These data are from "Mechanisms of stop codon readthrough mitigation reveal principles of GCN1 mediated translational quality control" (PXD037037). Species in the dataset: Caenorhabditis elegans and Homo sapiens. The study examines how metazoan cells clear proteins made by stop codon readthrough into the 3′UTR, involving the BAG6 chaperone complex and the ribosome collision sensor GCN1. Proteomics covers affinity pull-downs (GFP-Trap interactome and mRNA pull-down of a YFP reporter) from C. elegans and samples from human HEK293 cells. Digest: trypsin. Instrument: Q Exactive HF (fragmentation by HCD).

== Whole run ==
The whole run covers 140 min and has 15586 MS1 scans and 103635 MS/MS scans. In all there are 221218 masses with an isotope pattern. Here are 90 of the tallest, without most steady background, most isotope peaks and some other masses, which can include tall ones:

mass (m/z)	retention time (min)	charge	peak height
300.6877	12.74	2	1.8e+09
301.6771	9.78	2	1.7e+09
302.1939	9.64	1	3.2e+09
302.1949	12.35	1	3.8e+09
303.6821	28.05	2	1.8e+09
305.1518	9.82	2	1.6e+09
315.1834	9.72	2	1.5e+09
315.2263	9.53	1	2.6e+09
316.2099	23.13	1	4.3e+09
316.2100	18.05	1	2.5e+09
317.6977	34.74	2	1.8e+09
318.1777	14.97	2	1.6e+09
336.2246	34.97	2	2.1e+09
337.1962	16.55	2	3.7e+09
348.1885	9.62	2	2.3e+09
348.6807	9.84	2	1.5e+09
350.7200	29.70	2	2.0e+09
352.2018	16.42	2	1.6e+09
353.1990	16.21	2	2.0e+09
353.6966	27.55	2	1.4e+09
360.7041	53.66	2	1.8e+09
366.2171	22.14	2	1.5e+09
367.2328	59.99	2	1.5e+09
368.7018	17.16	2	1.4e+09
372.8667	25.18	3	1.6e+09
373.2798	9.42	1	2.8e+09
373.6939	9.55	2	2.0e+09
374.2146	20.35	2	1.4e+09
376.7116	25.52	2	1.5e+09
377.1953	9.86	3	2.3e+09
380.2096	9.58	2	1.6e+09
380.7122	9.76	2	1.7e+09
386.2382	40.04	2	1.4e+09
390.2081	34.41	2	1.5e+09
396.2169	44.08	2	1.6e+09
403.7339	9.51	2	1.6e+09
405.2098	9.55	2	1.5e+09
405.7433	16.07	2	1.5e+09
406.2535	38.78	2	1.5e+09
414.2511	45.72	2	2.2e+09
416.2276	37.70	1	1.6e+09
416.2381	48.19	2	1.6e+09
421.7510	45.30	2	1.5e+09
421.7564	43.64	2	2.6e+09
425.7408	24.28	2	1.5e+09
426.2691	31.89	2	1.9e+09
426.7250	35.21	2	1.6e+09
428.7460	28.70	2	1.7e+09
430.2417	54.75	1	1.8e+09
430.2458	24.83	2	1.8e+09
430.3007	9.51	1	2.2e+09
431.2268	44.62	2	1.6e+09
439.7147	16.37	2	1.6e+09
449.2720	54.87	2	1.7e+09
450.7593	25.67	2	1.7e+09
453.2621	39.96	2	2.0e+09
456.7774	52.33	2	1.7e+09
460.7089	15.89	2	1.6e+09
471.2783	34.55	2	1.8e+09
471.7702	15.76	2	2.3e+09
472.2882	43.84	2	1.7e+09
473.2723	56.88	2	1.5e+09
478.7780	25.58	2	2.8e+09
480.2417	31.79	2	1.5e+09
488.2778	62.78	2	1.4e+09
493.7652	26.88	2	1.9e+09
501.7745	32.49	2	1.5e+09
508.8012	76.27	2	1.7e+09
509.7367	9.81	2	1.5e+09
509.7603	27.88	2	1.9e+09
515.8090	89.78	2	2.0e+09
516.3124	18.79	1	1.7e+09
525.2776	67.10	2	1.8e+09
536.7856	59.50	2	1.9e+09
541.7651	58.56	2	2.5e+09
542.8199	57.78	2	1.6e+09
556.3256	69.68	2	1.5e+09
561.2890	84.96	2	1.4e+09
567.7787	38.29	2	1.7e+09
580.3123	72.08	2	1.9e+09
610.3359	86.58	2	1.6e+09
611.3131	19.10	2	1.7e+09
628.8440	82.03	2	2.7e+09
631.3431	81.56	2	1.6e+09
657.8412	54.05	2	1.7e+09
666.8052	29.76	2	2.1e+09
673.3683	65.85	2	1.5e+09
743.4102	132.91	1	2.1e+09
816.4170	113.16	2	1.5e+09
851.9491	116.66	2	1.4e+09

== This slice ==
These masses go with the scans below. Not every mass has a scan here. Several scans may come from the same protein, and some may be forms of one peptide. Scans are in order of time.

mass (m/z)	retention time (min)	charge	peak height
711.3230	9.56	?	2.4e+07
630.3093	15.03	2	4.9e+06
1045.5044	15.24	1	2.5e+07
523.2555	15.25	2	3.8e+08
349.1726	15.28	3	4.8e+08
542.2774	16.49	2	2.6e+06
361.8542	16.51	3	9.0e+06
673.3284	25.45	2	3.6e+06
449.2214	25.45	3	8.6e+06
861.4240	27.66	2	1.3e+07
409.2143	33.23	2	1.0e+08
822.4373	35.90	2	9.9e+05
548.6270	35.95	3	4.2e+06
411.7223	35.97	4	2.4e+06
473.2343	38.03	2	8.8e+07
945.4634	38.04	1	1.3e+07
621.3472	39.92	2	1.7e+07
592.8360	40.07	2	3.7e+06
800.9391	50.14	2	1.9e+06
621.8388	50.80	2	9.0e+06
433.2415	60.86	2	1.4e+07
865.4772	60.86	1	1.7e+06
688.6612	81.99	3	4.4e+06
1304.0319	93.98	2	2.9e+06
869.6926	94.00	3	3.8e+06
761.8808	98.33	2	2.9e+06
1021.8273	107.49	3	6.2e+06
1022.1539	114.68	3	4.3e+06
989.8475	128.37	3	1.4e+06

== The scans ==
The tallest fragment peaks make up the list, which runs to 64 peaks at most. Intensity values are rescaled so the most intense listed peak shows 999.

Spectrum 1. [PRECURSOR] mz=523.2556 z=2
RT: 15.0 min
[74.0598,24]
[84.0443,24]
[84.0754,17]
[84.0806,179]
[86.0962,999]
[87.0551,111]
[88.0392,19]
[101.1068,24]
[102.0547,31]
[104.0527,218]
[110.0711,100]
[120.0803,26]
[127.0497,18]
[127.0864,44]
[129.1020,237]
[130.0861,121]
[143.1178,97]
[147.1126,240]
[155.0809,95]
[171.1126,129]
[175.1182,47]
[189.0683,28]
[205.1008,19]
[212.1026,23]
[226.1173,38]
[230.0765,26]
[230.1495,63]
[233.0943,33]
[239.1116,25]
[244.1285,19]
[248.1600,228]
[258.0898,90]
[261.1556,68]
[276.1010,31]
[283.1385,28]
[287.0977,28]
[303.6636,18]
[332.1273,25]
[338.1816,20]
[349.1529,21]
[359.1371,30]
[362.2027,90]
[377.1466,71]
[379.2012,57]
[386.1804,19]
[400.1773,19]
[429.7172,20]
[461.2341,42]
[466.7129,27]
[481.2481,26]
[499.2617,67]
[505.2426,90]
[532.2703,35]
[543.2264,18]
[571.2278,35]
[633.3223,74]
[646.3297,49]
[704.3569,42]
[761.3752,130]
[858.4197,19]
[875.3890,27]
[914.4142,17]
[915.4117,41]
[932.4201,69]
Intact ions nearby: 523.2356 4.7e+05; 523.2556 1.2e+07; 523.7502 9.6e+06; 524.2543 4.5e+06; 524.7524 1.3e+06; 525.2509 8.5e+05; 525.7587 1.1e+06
Candidates:
  LGNDFHTNK 0.99
Protein: Small ribosomal subunit protein eS17 (RPS17, P08708, Homo sapiens)
What each peak is: 74.06 Imm-T, 84.08 Imm-K-NH3, 86.10 Imm-L/I, 87.06 Imm-N, 88.04 Imm-D, 101.11 Imm-K, 110.07 Imm-H, 120.08 Imm-F, 129.10 y1-H2O, 130.09 y1-NH3, 143.12 a2, 147.11 y1, 171.11 b2, 230.08 int. ND, 239.11 int. HT, 244.13 y2-NH3, 261.16 y2, 287.10 int. GND, 362.20 y3, 377.15 int. NDF, 386.18 int. FHT, 400.18 b4, 466.71 y8++, 481.25 y4-H2O, 499.26 y4, 646.33 y5, 914.41 y8-H2O, 932.42 y8

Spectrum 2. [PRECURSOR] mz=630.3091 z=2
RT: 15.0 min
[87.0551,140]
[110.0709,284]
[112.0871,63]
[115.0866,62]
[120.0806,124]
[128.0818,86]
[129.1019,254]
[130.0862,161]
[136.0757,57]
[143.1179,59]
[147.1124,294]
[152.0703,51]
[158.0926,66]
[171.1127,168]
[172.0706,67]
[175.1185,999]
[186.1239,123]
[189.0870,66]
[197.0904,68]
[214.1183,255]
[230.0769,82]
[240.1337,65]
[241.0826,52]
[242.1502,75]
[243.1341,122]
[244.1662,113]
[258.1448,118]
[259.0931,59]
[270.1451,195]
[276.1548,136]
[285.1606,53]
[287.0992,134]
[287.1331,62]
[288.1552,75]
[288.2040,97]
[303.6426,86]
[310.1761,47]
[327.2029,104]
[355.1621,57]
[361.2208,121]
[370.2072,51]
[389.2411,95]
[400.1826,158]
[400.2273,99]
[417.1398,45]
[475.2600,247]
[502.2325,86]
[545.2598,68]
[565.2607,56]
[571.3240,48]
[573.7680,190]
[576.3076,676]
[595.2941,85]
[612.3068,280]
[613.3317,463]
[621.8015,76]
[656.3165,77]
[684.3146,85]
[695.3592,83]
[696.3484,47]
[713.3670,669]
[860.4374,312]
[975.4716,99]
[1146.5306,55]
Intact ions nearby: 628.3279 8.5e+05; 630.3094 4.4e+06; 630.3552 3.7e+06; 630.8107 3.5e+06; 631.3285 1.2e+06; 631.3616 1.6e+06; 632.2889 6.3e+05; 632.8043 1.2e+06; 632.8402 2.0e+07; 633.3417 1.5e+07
Against scan 1, the neutral mass is about 214.11 Da heavier. The peaks in common include scan 1's b2 and b4. Shifted by that mass: that scan's y1 to 361.22 (y2 here), y2 to 475.26 (y3 here), y3 to 576.31 (y4 here), y4 to 713.37 (y5 here), y5 to 860.44 (y6 here).
Candidates:
  LGNDFHTNK[+58.0055]R 0.75
Protein: Small ribosomal subunit protein eS17 (RPS17, P08708, Homo sapiens), if the peptide is right
What each peak is: 87.06 Imm-N, 110.07 Imm-H, 112.09 Imm-R-NH3, 120.08 Imm-F, 143.12 a2, 158.09 y1-NH3, 171.11 b2, 172.07 int. GN, 175.12 y1, 230.08 int. ND, 285.16 b3, 287.10 int. GND, 361.22 y2, 400.18 b4, 475.26 y3, 545.26 y8++, 565.26 y9-NH3++, 573.77 y9++, 576.31 y4, 621.80 parent-NH3++, 656.32 a6, 684.31 b6, 695.36 y5-H2O, 696.35 y5-NH3, 713.37 y5, 860.44 y6, 975.47 y7, 1146.53 y9

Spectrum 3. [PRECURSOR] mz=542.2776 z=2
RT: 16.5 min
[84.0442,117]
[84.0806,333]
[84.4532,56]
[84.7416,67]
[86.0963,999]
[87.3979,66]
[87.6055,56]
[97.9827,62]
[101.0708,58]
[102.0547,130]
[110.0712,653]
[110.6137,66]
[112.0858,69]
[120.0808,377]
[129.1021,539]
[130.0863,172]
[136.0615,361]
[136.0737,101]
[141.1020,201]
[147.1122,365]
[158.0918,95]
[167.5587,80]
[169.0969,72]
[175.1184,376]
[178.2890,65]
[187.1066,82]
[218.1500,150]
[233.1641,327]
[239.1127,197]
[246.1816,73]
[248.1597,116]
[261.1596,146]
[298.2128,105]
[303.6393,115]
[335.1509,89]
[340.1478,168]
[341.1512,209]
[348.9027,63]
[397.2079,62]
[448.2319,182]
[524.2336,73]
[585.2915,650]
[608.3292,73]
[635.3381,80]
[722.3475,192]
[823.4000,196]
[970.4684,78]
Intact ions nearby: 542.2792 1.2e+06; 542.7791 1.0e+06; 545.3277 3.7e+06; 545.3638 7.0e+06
Candidates:
  IFTHHLC[+57.0215]R 0.99
Protein: Myb-binding protein 1A (MYBBP1A, Q9BQG0, Homo sapiens)
What each peak is: 86.10 Imm-L/I, 110.07 Imm-H, 112.09 Imm-R-NH3, 120.08 Imm-F, 158.09 y1-NH3, 175.12 y1, 233.16 a2, 239.11 int. TH, 261.16 b2, 335.15 y2, 448.23 y3, 585.29 y4, 722.35 y5, 823.40 y6, 970.47 y7

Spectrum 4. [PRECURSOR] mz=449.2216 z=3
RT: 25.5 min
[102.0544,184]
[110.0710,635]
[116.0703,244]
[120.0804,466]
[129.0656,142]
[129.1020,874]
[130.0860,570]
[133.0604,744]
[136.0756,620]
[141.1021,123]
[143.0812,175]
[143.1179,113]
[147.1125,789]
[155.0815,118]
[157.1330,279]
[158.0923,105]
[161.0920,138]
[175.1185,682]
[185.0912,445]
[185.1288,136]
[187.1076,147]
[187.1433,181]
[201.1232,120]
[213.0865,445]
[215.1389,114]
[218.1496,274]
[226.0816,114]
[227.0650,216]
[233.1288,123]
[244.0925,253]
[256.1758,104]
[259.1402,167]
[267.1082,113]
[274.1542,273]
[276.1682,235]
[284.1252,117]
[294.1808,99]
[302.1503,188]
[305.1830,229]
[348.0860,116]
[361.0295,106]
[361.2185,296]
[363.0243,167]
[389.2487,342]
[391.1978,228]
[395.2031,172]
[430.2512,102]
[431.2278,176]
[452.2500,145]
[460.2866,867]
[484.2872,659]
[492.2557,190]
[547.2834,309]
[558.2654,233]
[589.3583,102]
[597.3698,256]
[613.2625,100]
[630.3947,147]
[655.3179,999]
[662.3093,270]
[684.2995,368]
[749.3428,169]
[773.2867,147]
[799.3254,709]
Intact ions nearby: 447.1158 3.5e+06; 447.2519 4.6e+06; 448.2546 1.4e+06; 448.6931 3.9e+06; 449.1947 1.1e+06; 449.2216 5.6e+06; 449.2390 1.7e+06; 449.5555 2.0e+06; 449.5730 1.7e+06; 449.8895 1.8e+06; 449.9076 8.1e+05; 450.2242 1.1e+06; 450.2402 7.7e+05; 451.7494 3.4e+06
Candidates:
  STEHNM[+15.9949]GLALTR 0.99
Protein: Alpha-1,6-mannosyl-glycoprotein 2-beta-N-acetylglucosaminyltransferase (MGAT2, Q10469, Homo sapiens)
What each peak is: 102.05 Imm-E, 110.07 Imm-H, 158.09 y1-NH3, 161.09 a2, 175.12 y1, 259.14 y2-NH3, 276.17 y2, 389.25 y3, 460.29 y4, 630.39 y6, 773.29 b7

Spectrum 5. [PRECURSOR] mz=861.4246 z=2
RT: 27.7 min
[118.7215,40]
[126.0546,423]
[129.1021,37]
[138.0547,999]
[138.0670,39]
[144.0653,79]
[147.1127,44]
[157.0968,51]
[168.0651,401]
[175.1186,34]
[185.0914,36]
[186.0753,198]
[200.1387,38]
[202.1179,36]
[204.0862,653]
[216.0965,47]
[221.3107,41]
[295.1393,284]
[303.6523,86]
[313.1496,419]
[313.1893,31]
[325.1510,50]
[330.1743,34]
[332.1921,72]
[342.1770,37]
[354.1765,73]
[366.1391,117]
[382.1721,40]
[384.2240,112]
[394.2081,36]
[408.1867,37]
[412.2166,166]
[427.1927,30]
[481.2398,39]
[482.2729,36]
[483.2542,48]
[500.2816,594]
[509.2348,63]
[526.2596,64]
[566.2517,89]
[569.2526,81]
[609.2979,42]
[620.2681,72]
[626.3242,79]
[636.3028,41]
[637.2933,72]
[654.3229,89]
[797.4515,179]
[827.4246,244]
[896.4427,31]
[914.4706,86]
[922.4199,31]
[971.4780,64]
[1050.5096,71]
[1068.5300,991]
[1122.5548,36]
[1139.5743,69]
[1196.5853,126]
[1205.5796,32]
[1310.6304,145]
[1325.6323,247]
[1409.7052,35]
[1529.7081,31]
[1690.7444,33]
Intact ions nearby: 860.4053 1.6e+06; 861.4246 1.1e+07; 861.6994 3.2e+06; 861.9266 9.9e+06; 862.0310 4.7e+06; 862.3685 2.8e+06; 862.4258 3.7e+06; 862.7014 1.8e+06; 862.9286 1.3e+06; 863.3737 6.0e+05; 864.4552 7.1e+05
Candidates:
  PSQVNGAPGSPTEPAGQK 0.99
Protein: Myb-binding protein 1A (MYBBP1A, Q9BQG0, Homo sapiens)
What each peak is: 129.10 y1-H2O, 147.11 y1, 157.10 a2, 185.09 b2, 216.10 int. SQ, 295.14 b3-H2O, 313.15 b3, 332.19 y3, 342.18 int. QVN, 354.18 int. PAGQ, 384.22 a4, 394.21 b4-H2O, 412.22 b4, 483.25 y5-NH3, 500.28 y5, 509.23 b5-NH3, 526.26 b5, 566.25 b6-NH3, 569.25 int. PGSPTE, 626.32 a7, 636.30 b7-H2O, 637.29 b7-NH3, 654.32 b7, 827.42 y8, 896.44 y9-H2O, 971.48 y10, 1050.51 y11-H2O, 1068.53 y11, 1139.57 y12, 1196.59 y13, 1310.63 y14, 1409.71 y15

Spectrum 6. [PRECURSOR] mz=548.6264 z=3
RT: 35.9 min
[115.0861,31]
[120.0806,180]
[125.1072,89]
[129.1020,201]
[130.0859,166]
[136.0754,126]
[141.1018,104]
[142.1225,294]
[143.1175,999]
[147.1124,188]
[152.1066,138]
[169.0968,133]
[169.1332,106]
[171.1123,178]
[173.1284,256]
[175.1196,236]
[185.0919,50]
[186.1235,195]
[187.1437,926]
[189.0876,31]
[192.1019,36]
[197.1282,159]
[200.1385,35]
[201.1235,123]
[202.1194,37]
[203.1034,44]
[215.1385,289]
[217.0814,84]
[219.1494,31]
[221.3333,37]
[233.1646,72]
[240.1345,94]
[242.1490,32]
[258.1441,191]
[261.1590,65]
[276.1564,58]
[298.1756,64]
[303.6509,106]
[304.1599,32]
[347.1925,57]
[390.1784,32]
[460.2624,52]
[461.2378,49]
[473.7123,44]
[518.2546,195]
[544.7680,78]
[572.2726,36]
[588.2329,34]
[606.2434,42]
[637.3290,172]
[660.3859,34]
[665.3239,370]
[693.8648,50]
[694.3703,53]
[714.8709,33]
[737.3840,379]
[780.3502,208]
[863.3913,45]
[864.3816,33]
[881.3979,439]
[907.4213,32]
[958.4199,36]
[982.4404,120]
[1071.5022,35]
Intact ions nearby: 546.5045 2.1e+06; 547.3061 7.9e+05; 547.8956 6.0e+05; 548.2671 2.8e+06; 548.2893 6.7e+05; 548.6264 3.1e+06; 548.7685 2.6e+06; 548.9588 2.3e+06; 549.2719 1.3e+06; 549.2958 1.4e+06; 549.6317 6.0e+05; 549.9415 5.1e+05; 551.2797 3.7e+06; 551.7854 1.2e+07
Candidates:
  GISIK[+57.0215]LQEEERER 0.90
Protein: Small ribosomal subunit protein eS17 (RPS17, P08708, Homo sapiens) (or a close relative)
What each peak is: 143.12 a2, 171.11 b2, 175.12 y1, 240.13 b3-H2O, 258.14 b3, 304.16 y2, 460.26 y3, 544.77 y8++, 572.27 y4-NH3, 637.33 y9++, 693.86 y10++, 694.37 y10++ isotope, 737.38 y11++, 958.42 y7-NH3, 1071.50 y8-NH3

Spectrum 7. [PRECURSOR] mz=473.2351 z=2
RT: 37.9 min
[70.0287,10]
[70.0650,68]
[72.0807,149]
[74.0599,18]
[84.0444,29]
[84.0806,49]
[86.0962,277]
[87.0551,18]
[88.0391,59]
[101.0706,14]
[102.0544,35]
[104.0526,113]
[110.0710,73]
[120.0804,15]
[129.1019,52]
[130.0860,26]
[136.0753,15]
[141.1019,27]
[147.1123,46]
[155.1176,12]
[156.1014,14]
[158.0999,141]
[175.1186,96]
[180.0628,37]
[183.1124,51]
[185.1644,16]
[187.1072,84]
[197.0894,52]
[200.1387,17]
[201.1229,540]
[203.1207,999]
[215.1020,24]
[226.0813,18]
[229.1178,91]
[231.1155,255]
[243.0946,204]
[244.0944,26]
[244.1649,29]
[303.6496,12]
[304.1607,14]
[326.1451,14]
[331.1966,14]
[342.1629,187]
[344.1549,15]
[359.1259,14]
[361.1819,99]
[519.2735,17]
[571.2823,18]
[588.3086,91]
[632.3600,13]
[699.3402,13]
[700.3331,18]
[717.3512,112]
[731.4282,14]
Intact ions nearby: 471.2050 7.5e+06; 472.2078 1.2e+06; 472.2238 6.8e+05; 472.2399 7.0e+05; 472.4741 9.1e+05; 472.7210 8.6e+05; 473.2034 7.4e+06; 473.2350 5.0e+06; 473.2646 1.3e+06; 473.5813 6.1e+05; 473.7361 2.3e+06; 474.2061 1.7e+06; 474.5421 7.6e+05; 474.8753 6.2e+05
Candidates:
  DLENLGER 0.99
Protein: Small ribosomal subunit protein bS6m (MRPS6, P82932, Homo sapiens)
What each peak is: 84.04 Imm-E-H2O, 86.10 Imm-L/I, 87.06 Imm-N, 88.04 a1, 102.05 Imm-E, 175.12 y1, 201.12 a2, 229.12 b2, 304.16 y2, 344.15 y3-NH3, 361.18 y3, 571.28 y5-NH3, 588.31 y5, 699.34 y6-H2O, 717.35 y6

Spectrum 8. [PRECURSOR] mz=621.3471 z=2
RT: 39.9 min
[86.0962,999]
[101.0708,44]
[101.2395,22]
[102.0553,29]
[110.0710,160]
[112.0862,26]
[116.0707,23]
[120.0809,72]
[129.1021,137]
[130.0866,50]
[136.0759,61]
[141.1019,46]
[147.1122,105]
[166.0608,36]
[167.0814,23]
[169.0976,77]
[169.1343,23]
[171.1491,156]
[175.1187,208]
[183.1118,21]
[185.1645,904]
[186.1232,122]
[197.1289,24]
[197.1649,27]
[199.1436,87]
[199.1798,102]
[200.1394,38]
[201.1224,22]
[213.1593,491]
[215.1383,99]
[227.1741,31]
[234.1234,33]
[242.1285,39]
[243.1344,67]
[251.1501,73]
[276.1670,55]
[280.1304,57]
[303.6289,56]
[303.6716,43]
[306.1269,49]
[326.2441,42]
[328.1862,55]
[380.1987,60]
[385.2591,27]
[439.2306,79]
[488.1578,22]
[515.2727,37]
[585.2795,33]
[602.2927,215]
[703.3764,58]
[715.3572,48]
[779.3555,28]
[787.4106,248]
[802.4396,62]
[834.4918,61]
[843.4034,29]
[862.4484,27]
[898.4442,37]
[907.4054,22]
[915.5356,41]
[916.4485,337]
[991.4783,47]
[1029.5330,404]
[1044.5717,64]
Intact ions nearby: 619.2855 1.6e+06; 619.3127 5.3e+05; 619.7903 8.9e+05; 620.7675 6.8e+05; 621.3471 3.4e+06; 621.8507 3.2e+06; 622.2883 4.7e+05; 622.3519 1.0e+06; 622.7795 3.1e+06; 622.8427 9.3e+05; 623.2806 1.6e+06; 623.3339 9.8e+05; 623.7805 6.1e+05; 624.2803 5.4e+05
Candidates:
  VIIEK[+57.0215]YYTR 0.60
  VLIEK[+57.0215]YYTR 0.10
Leucine and isoleucine cannot be told apart here.
Protein: Small ribosomal subunit protein eS17 (RPS17, P08708, Homo sapiens) (or a close relative), if the peptide is right
What each peak is (top candidate): 86.10 Imm-L/I, 102.06 Imm-E, 112.09 Imm-R-NH3, 136.08 Imm-Y, 175.12 y1, 185.16 a2, 199.18 int. II-CO, 213.16 b2, 215.14 int. IE-CO, 227.17 int. II, 243.13 int. IE, 276.17 y2, 326.24 b3, 439.23 y3, 515.27 y7++, 602.29 y4, 787.41 y5, 898.44 y6-H2O, 916.45 y6, 1029.53 y7

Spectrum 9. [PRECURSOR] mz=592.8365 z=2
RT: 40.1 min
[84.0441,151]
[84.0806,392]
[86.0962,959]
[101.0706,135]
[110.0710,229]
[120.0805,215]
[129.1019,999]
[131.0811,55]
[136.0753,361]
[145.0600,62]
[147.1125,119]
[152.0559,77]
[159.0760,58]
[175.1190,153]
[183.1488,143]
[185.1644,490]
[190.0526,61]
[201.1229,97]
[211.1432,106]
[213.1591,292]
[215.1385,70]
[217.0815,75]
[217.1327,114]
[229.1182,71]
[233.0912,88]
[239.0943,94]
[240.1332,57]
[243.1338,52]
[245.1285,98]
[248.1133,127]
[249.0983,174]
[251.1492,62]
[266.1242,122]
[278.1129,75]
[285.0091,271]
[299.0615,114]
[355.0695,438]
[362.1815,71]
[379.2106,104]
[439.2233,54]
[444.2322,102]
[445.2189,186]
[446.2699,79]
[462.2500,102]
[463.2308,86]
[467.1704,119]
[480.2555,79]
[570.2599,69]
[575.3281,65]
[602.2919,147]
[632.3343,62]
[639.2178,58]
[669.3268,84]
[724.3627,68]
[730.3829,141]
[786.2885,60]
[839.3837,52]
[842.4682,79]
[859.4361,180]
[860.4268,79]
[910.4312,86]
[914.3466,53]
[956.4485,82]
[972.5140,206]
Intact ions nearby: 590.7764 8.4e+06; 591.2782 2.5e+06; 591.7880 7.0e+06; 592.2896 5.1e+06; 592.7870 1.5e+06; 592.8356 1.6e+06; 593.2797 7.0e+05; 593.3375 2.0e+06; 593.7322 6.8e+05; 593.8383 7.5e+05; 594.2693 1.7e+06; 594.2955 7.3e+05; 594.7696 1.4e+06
Candidates:
  VIIEKYYTR 0.98
Protein: Small ribosomal subunit protein eS17 (RPS17, P08708, Homo sapiens) (or a close relative)
What each peak is: 84.04 Imm-E-H2O, 84.08 Imm-K-NH3, 86.10 Imm-L/I, 136.08 Imm-Y, 175.12 y1, 185.16 a2, 213.16 b2, 439.22 y3, 602.29 y4, 730.38 y5, 859.44 y6, 972.51 y7

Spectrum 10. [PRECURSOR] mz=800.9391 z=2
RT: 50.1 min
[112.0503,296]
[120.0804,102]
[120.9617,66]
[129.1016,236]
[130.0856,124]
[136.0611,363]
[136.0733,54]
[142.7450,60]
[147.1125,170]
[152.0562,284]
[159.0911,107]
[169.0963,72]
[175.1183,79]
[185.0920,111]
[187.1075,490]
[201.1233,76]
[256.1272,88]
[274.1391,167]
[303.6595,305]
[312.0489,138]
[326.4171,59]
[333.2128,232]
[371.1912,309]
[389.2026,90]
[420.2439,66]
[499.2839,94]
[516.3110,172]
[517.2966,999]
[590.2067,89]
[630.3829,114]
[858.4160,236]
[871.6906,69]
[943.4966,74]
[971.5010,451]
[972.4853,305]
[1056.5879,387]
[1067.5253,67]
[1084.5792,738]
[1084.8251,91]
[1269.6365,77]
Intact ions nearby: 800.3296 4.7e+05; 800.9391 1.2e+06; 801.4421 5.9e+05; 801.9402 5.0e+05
Candidates:
  RVC[+57.0215]EEIAIIPSK[+58.0055]K 0.75
Protein: Small ribosomal subunit protein eS17 (RPS17, P08708, Homo sapiens), if the peptide is right
What each peak is: 129.10 y1-H2O, 130.09 y1-NH3, 147.11 y1, 333.21 y2, 371.19 int. PSK[+58.0055], 420.24 y3, 499.28 y4-H2O, 517.30 y4, 630.38 y5, 858.42 b7, 943.50 a8, 971.50 b8, 1056.59 a9, 1084.58 b9

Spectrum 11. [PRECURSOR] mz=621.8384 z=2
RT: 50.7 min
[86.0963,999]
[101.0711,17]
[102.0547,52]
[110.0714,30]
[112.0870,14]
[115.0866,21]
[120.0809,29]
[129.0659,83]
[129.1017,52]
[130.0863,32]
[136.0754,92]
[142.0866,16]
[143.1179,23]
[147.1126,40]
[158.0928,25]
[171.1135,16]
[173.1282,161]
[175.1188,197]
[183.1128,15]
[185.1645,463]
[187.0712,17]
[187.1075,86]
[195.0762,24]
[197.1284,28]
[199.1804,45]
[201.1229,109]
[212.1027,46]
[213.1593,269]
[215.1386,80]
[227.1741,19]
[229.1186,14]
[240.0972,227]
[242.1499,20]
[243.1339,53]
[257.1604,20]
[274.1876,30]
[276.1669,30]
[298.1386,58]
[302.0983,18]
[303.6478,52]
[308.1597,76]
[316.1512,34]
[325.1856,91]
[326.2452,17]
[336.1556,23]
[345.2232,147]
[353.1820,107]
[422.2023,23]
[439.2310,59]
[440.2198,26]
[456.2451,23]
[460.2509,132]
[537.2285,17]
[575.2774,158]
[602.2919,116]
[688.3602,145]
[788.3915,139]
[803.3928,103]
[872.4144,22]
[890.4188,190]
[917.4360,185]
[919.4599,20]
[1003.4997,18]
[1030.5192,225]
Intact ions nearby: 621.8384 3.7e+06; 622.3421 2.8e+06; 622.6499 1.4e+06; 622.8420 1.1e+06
Compared with scan 9, this peptide measures about 58.00 Da heavier. Shared peaks include scan 9's b2, y1, y3 and y4. Moved by the same mass: that scan's y5 to 788.39, y6 to 917.44, y7 to 1030.52.
Candidates:
  VIIEK[+58.0055]YYTR 0.60
  VLIEK[+58.0055]YYTR 0.10
Leucine and isoleucine cannot be told apart here.
Protein: Small ribosomal subunit protein eS17 (RPS17, P08708, Homo sapiens) (or a close relative), if the peptide is right
What each peak is (top candidate): 86.10 Imm-L/I, 102.05 Imm-E, 112.09 Imm-R-NH3, 136.08 Imm-Y, 158.09 y1-NH3, 175.12 y1, 185.16 a2, 199.18 int. II-CO, 213.16 b2, 215.14 int. IE-CO, 227.17 int. II, 243.13 int. IE, 276.17 y2, 298.14 int. EK[+58.0055]-H2O, 316.15 int. EK[+58.0055], 326.25 b3, 422.20 y3-NH3, 439.23 y3, 602.29 y4, 788.39 y5, 917.44 y6, 1030.52 y7

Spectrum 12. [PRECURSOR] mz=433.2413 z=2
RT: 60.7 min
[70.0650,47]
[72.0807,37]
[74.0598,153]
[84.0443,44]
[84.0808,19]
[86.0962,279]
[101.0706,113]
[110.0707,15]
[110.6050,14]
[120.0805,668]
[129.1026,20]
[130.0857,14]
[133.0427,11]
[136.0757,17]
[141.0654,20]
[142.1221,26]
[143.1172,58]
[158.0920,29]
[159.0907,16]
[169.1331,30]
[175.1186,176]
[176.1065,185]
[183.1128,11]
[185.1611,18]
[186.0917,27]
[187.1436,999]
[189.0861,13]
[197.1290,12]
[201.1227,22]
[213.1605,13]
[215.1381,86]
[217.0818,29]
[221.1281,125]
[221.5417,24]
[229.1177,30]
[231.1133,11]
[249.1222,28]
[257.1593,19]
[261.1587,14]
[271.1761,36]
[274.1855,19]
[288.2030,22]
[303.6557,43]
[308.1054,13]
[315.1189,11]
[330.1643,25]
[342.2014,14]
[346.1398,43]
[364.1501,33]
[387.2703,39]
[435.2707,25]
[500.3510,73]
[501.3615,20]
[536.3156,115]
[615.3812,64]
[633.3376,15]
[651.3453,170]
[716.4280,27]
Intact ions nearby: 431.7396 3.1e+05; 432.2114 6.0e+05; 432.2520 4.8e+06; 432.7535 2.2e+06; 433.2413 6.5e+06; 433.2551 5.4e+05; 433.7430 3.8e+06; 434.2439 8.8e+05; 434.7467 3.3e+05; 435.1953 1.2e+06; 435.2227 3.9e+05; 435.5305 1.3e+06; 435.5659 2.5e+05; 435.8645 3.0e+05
Candidates:
  TLDTFLR 0.99
Protein: Transmembrane protein 209 (TMEM209, Q96SK2, Homo sapiens) (or a close relative)
What each peak is: 74.06 a1, 86.10 Imm-L/I, 120.08 Imm-F, 158.09 y1-NH3, 175.12 y1, 187.14 a2, 189.09 int. DT-CO, 197.13 b2-H2O, 201.12 int. LD-CO, 215.14 b2, 217.08 int. DT, 229.12 int. LD, 261.16 int. FL, 271.18 y2-NH3, 288.20 y2, 330.16 b3, 435.27 y3, 536.32 y4, 633.34 y5-H2O, 651.35 y5
Apparently also in the isolation window: FTDILVR [z=2] - 249.12 b2, 274.19 y2, 364.15 b3, 387.27 y3, 500.35 y4, 615.38 y5, 716.43 y6

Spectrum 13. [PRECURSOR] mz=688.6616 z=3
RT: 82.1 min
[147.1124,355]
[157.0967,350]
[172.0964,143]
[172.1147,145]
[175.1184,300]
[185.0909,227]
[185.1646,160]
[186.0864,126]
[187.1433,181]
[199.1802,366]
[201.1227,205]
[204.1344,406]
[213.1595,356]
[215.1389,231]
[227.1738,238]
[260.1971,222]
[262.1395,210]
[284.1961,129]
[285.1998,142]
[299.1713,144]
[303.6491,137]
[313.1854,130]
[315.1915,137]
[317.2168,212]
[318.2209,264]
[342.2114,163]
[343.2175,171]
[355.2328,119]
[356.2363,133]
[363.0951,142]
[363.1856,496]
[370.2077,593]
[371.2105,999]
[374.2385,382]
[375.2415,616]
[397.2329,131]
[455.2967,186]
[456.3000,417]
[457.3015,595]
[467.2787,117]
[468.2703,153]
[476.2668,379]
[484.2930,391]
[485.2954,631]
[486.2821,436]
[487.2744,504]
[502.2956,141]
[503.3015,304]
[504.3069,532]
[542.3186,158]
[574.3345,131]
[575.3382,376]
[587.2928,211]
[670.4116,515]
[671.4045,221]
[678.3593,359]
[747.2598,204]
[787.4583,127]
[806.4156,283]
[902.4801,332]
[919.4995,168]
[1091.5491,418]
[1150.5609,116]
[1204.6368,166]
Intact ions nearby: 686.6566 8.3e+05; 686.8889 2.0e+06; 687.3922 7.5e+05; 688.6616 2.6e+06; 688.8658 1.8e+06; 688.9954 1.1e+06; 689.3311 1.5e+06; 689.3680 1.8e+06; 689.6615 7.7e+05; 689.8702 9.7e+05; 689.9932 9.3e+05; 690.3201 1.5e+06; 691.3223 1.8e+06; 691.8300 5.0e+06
Candidates:
  SPAESC[+57.0215]DLLGDIQTC[+57.0215]IR[+0.9840]K 0.35
Protein: Myb-binding protein 1A (MYBBP1A, Q9BQG0, Homo sapiens), if the peptide is right
What each peak is: 147.11 y1, 157.10 a2, 185.09 b2, 678.36 y5, 747.26 b7, 806.42 y6, 902.48 y7-NH3, 919.50 y7, 1091.55 y9, 1204.64 y10

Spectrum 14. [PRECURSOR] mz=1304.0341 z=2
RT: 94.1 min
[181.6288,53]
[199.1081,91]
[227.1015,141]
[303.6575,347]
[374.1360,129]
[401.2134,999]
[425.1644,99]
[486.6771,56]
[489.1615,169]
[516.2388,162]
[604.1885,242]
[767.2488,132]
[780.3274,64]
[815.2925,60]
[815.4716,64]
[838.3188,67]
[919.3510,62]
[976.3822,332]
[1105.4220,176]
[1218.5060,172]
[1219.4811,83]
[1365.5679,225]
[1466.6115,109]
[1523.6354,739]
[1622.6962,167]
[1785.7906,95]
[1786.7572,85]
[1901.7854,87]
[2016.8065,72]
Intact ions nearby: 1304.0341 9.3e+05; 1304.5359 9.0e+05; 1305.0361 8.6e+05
Candidates:
  FAPEM[+15.9949]DDYVGTFLEGC[+57.0215]QDDPER 0.99
Protein: Myb-binding protein 1A (MYBBP1A, Q9BQG0, Homo sapiens)
What each peak is: 199.11 int. PE-CO, 227.10 int. PE, 374.14 int. PEM[+15.9949], 401.21 y3, 489.16 int. PEM[+15.9949]D, 516.24 y4, 604.19 int. PEM[+15.9949]DD, 767.25 int. PEM[+15.9949]DDY, 919.35 y7, 976.38 y8, 1105.42 y9, 1218.51 y10, 1365.57 y11, 1466.61 y12, 1523.64 y13, 1622.70 y14, 1785.79 y15

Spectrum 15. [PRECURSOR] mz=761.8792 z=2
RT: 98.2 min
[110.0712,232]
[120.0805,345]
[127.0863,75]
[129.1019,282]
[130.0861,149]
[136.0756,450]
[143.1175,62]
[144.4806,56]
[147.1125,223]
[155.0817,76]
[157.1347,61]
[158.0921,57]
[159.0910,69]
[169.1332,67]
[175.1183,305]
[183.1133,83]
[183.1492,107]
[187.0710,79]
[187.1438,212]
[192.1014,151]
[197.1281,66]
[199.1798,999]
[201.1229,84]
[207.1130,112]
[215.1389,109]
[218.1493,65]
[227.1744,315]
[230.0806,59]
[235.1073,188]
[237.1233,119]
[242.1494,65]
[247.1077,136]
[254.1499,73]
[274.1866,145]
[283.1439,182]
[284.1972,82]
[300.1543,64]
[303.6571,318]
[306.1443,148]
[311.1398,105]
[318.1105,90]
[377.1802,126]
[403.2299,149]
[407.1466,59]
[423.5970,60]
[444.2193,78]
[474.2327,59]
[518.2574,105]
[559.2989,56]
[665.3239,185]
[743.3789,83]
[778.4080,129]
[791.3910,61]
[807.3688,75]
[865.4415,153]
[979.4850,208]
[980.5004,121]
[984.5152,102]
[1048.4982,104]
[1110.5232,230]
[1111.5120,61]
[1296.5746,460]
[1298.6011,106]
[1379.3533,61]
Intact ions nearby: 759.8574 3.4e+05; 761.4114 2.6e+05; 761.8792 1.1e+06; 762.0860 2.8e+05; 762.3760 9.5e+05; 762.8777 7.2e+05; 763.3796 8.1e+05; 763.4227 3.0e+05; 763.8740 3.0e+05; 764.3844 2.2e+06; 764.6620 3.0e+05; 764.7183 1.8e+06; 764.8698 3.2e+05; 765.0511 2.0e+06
Candidates:
  LIGEMNSLFDEVR 0.99
Protein: Syntaxin-18 (STX18, Q9P2W9, Homo sapiens)
What each peak is: 120.08 Imm-F, 158.09 y1-NH3, 175.12 y1, 183.11 int. SL-H2O, 187.07 int. GE, 199.18 a2, 201.12 int. SL, 227.17 b2, 274.19 y2, 284.20 b3, 300.15 int. IGE, 318.11 int. GEM, 403.23 y3, 518.26 y4, 665.32 y5, 778.41 y6, 865.44 y7, 979.49 y8, 1110.52 y9, 1296.57 y11

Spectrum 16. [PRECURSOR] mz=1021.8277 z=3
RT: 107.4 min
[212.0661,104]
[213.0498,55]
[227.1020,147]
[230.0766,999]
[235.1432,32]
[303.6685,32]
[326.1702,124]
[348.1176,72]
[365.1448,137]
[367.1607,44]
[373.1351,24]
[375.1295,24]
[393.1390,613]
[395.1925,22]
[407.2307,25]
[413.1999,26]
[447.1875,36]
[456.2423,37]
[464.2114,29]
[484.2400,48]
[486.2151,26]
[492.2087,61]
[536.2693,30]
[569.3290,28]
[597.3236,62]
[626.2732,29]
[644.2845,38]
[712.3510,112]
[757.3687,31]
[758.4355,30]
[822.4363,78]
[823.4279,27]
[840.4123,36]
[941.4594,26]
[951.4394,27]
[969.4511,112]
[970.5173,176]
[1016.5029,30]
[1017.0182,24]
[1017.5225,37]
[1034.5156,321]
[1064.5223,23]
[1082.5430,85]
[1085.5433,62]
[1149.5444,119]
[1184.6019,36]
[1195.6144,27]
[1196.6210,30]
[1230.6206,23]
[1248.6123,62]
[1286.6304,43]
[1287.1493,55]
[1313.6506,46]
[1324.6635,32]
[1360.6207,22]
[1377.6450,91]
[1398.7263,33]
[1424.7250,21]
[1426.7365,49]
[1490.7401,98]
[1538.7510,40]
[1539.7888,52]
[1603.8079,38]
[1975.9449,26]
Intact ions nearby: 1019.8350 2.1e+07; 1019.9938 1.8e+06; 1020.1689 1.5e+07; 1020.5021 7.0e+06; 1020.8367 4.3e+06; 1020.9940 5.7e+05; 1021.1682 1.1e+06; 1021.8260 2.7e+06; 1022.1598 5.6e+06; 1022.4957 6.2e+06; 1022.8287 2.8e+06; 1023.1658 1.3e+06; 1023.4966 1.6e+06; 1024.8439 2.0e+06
Candidates:
  DNYVPEVSALDQEIIEVDPDTK[+57.0215]EM[+15.9949]LK 0.75
Protein: Small ribosomal subunit protein eS17 (RPS17, P08708, Homo sapiens), if the peptide is right
What each peak is: 212.07 b2-H2O, 213.05 b2-NH3, 227.10 int. PE, 230.08 b2, 326.17 int. VPE, 365.14 a3, 373.14 int. DQE, 375.13 b3-H2O, 393.14 b3, 407.23 y3, 413.20 int. PEVS, 464.21 a4, 484.24 int. PEVSA, 486.22 int. LDQE, 492.21 b4, 536.27 y4, 597.32 int. PEVSAL, 758.44 y6-CH4SO, 822.44 y6, 970.52 y8-CH4SO, 1016.50 y8-H2O, 1034.52 y8, 1085.54 y9-CH4SO, 1149.54 y9, 1248.61 y10, 1286.63 y22++, 1313.65 y11-CH4SO, 1360.62 y11-NH3, 1377.65 y11, 1426.74 y12-CH4SO, 1490.74 y12, 1603.81 y13, 1975.94 y16

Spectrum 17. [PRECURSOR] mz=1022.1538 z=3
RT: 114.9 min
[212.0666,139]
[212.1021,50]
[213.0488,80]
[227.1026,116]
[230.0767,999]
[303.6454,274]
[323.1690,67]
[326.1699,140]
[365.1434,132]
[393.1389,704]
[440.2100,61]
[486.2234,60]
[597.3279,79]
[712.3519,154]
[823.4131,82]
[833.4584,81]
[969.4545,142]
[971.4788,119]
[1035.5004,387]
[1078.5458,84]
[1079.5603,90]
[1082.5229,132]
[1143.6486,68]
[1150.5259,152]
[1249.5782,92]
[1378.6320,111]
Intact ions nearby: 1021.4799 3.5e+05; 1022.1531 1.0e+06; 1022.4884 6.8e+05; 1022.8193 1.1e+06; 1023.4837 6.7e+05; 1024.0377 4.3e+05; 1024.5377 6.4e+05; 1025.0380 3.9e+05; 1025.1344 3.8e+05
Candidates:
  DNYVPEVSALDQEIIEVDPDTK[+58.0055]EM[+15.9949]LK 0.35
Protein: Small ribosomal subunit protein eS17 (RPS17, P08708, Homo sapiens), if the peptide is right
What each peak is: 212.07 b2-H2O, 213.05 b2-NH3, 227.10 int. PE, 230.08 b2, 326.17 int. VPE, 365.14 a3, 393.14 b3, 823.41 y6, 1035.50 y8, 1150.53 y9, 1249.58 y10, 1378.63 y11

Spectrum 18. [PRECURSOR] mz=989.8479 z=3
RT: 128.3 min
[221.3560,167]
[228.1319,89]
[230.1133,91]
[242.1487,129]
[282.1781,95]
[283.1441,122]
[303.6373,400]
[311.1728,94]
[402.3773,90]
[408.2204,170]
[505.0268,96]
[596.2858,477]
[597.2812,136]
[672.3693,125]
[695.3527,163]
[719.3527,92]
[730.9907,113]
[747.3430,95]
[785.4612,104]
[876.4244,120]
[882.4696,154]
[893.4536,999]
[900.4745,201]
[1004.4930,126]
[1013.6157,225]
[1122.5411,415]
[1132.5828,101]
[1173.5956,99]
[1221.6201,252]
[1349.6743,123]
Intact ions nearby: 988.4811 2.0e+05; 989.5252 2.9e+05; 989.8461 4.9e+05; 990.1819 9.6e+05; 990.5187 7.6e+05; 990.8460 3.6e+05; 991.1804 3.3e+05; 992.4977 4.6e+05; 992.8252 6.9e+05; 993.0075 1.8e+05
Candidates:
  EMLK[+57.0215]LLDFGSLSNLQVTQPTVGMNFK 0.30
  [+57.0215]-EMLKLLDFGSLSNLQVTQPTVGMNFK 0.05
Positional isomers that this scan does not fully resolve.
Protein: Small ribosomal subunit protein eS17 (RPS17, P08708, Homo sapiens), if the peptide is right
What each peak is (top candidate): 228.13 int. NL, 230.11 int. TQ, 242.15 int. LQ, 408.22 y3, 596.29 y5, 672.37 b5, 695.35 y6, 785.46 b6, 876.42 y8-NH3, 882.47 b7-H2O, 893.45 y8, 900.47 b7, 1004.49 y9-NH3, 1122.54 y10, 1173.60 b10-H2O, 1221.62 y11, 1349.67 y12

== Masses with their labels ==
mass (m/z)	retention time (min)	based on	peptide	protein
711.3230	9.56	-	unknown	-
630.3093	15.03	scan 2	LGNDFHTNK[+58.0055]R (uncertain)	RPS17, if the peptide is right
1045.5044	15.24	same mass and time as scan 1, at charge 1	LGNDFHTNK	RPS17
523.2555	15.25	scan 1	LGNDFHTNK	RPS17
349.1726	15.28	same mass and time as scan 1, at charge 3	LGNDFHTNK	RPS17
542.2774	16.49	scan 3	IFTHHLC[+57.0215]R	MYBBP1A
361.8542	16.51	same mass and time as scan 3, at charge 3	IFTHHLC[+57.0215]R	MYBBP1A
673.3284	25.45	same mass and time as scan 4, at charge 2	STEHNM[+15.9949]GLALTR	MGAT2
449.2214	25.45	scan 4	STEHNM[+15.9949]GLALTR	MGAT2
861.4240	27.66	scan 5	PSQVNGAPGSPTEPAGQK	MYBBP1A
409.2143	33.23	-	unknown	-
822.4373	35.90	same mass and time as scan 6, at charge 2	GISIK[+57.0215]LQEEERER	RPS17 (or a close relative)
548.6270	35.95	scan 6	GISIK[+57.0215]LQEEERER	RPS17 (or a close relative)
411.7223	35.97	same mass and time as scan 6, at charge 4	GISIK[+57.0215]LQEEERER	RPS17 (or a close relative)
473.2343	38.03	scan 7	DLENLGER	MRPS6
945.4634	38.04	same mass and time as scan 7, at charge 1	DLENLGER	MRPS6
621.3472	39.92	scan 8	VIIEK[+57.0215]YYTR (uncertain)	RPS17 (or a close relative), if the peptide is right
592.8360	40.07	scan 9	VIIEKYYTR	RPS17 (or a close relative)
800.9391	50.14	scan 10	RVC[+57.0215]EEIAIIPSK[+58.0055]K (uncertain)	RPS17, if the peptide is right
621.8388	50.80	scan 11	VIIEK[+58.0055]YYTR (uncertain)	RPS17 (or a close relative), if the peptide is right
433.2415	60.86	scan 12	TLDTFLR	TMEM209 (or a close relative)
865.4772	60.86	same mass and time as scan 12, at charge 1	TLDTFLR	TMEM209 (or a close relative)
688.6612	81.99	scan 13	SPAESC[+57.0215]DLLGDIQTC[+57.0215]IR[+0.9840]K (only a guess)	MYBBP1A, if the peptide is right
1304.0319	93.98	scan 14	FAPEM[+15.9949]DDYVGTFLEGC[+57.0215]QDDPER	MYBBP1A
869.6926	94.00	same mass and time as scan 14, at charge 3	FAPEM[+15.9949]DDYVGTFLEGC[+57.0215]QDDPER	MYBBP1A
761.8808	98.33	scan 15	LIGEMNSLFDEVR	STX18
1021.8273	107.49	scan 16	DNYVPEVSALDQEIIEVDPDTK[+57.0215]EM[+15.9949]LK (uncertain)	RPS17, if the peptide is right
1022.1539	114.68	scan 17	DNYVPEVSALDQEIIEVDPDTK[+58.0055]EM[+15.9949]LK (only a guess)	RPS17, if the peptide is right
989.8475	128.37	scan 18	EMLK[+57.0215]LLDFGSLSNLQVTQPTVGMNFK (only a guess)	RPS17, if the peptide is right

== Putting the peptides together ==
- Scans 1, 6 and 9: 3 peptides of Small ribosomal subunit protein eS17 (RPS17, P08708, Homo sapiens). These scans cover residues 15-32 and 68-80 of its 135 residues. 2 of the peptides could also come from a close relative. Scans 2, 8, 10, 11, 16, 17 and 18 may belong here too.
- Scans 3, 5 and 14: 3 peptides of Myb-binding protein 1A (MYBBP1A, Q9BQG0, Homo sapiens). These scans cover residues 348-369, 878-885 and 1258-1275 of its 1328 residues. Scan 13 may belong here too.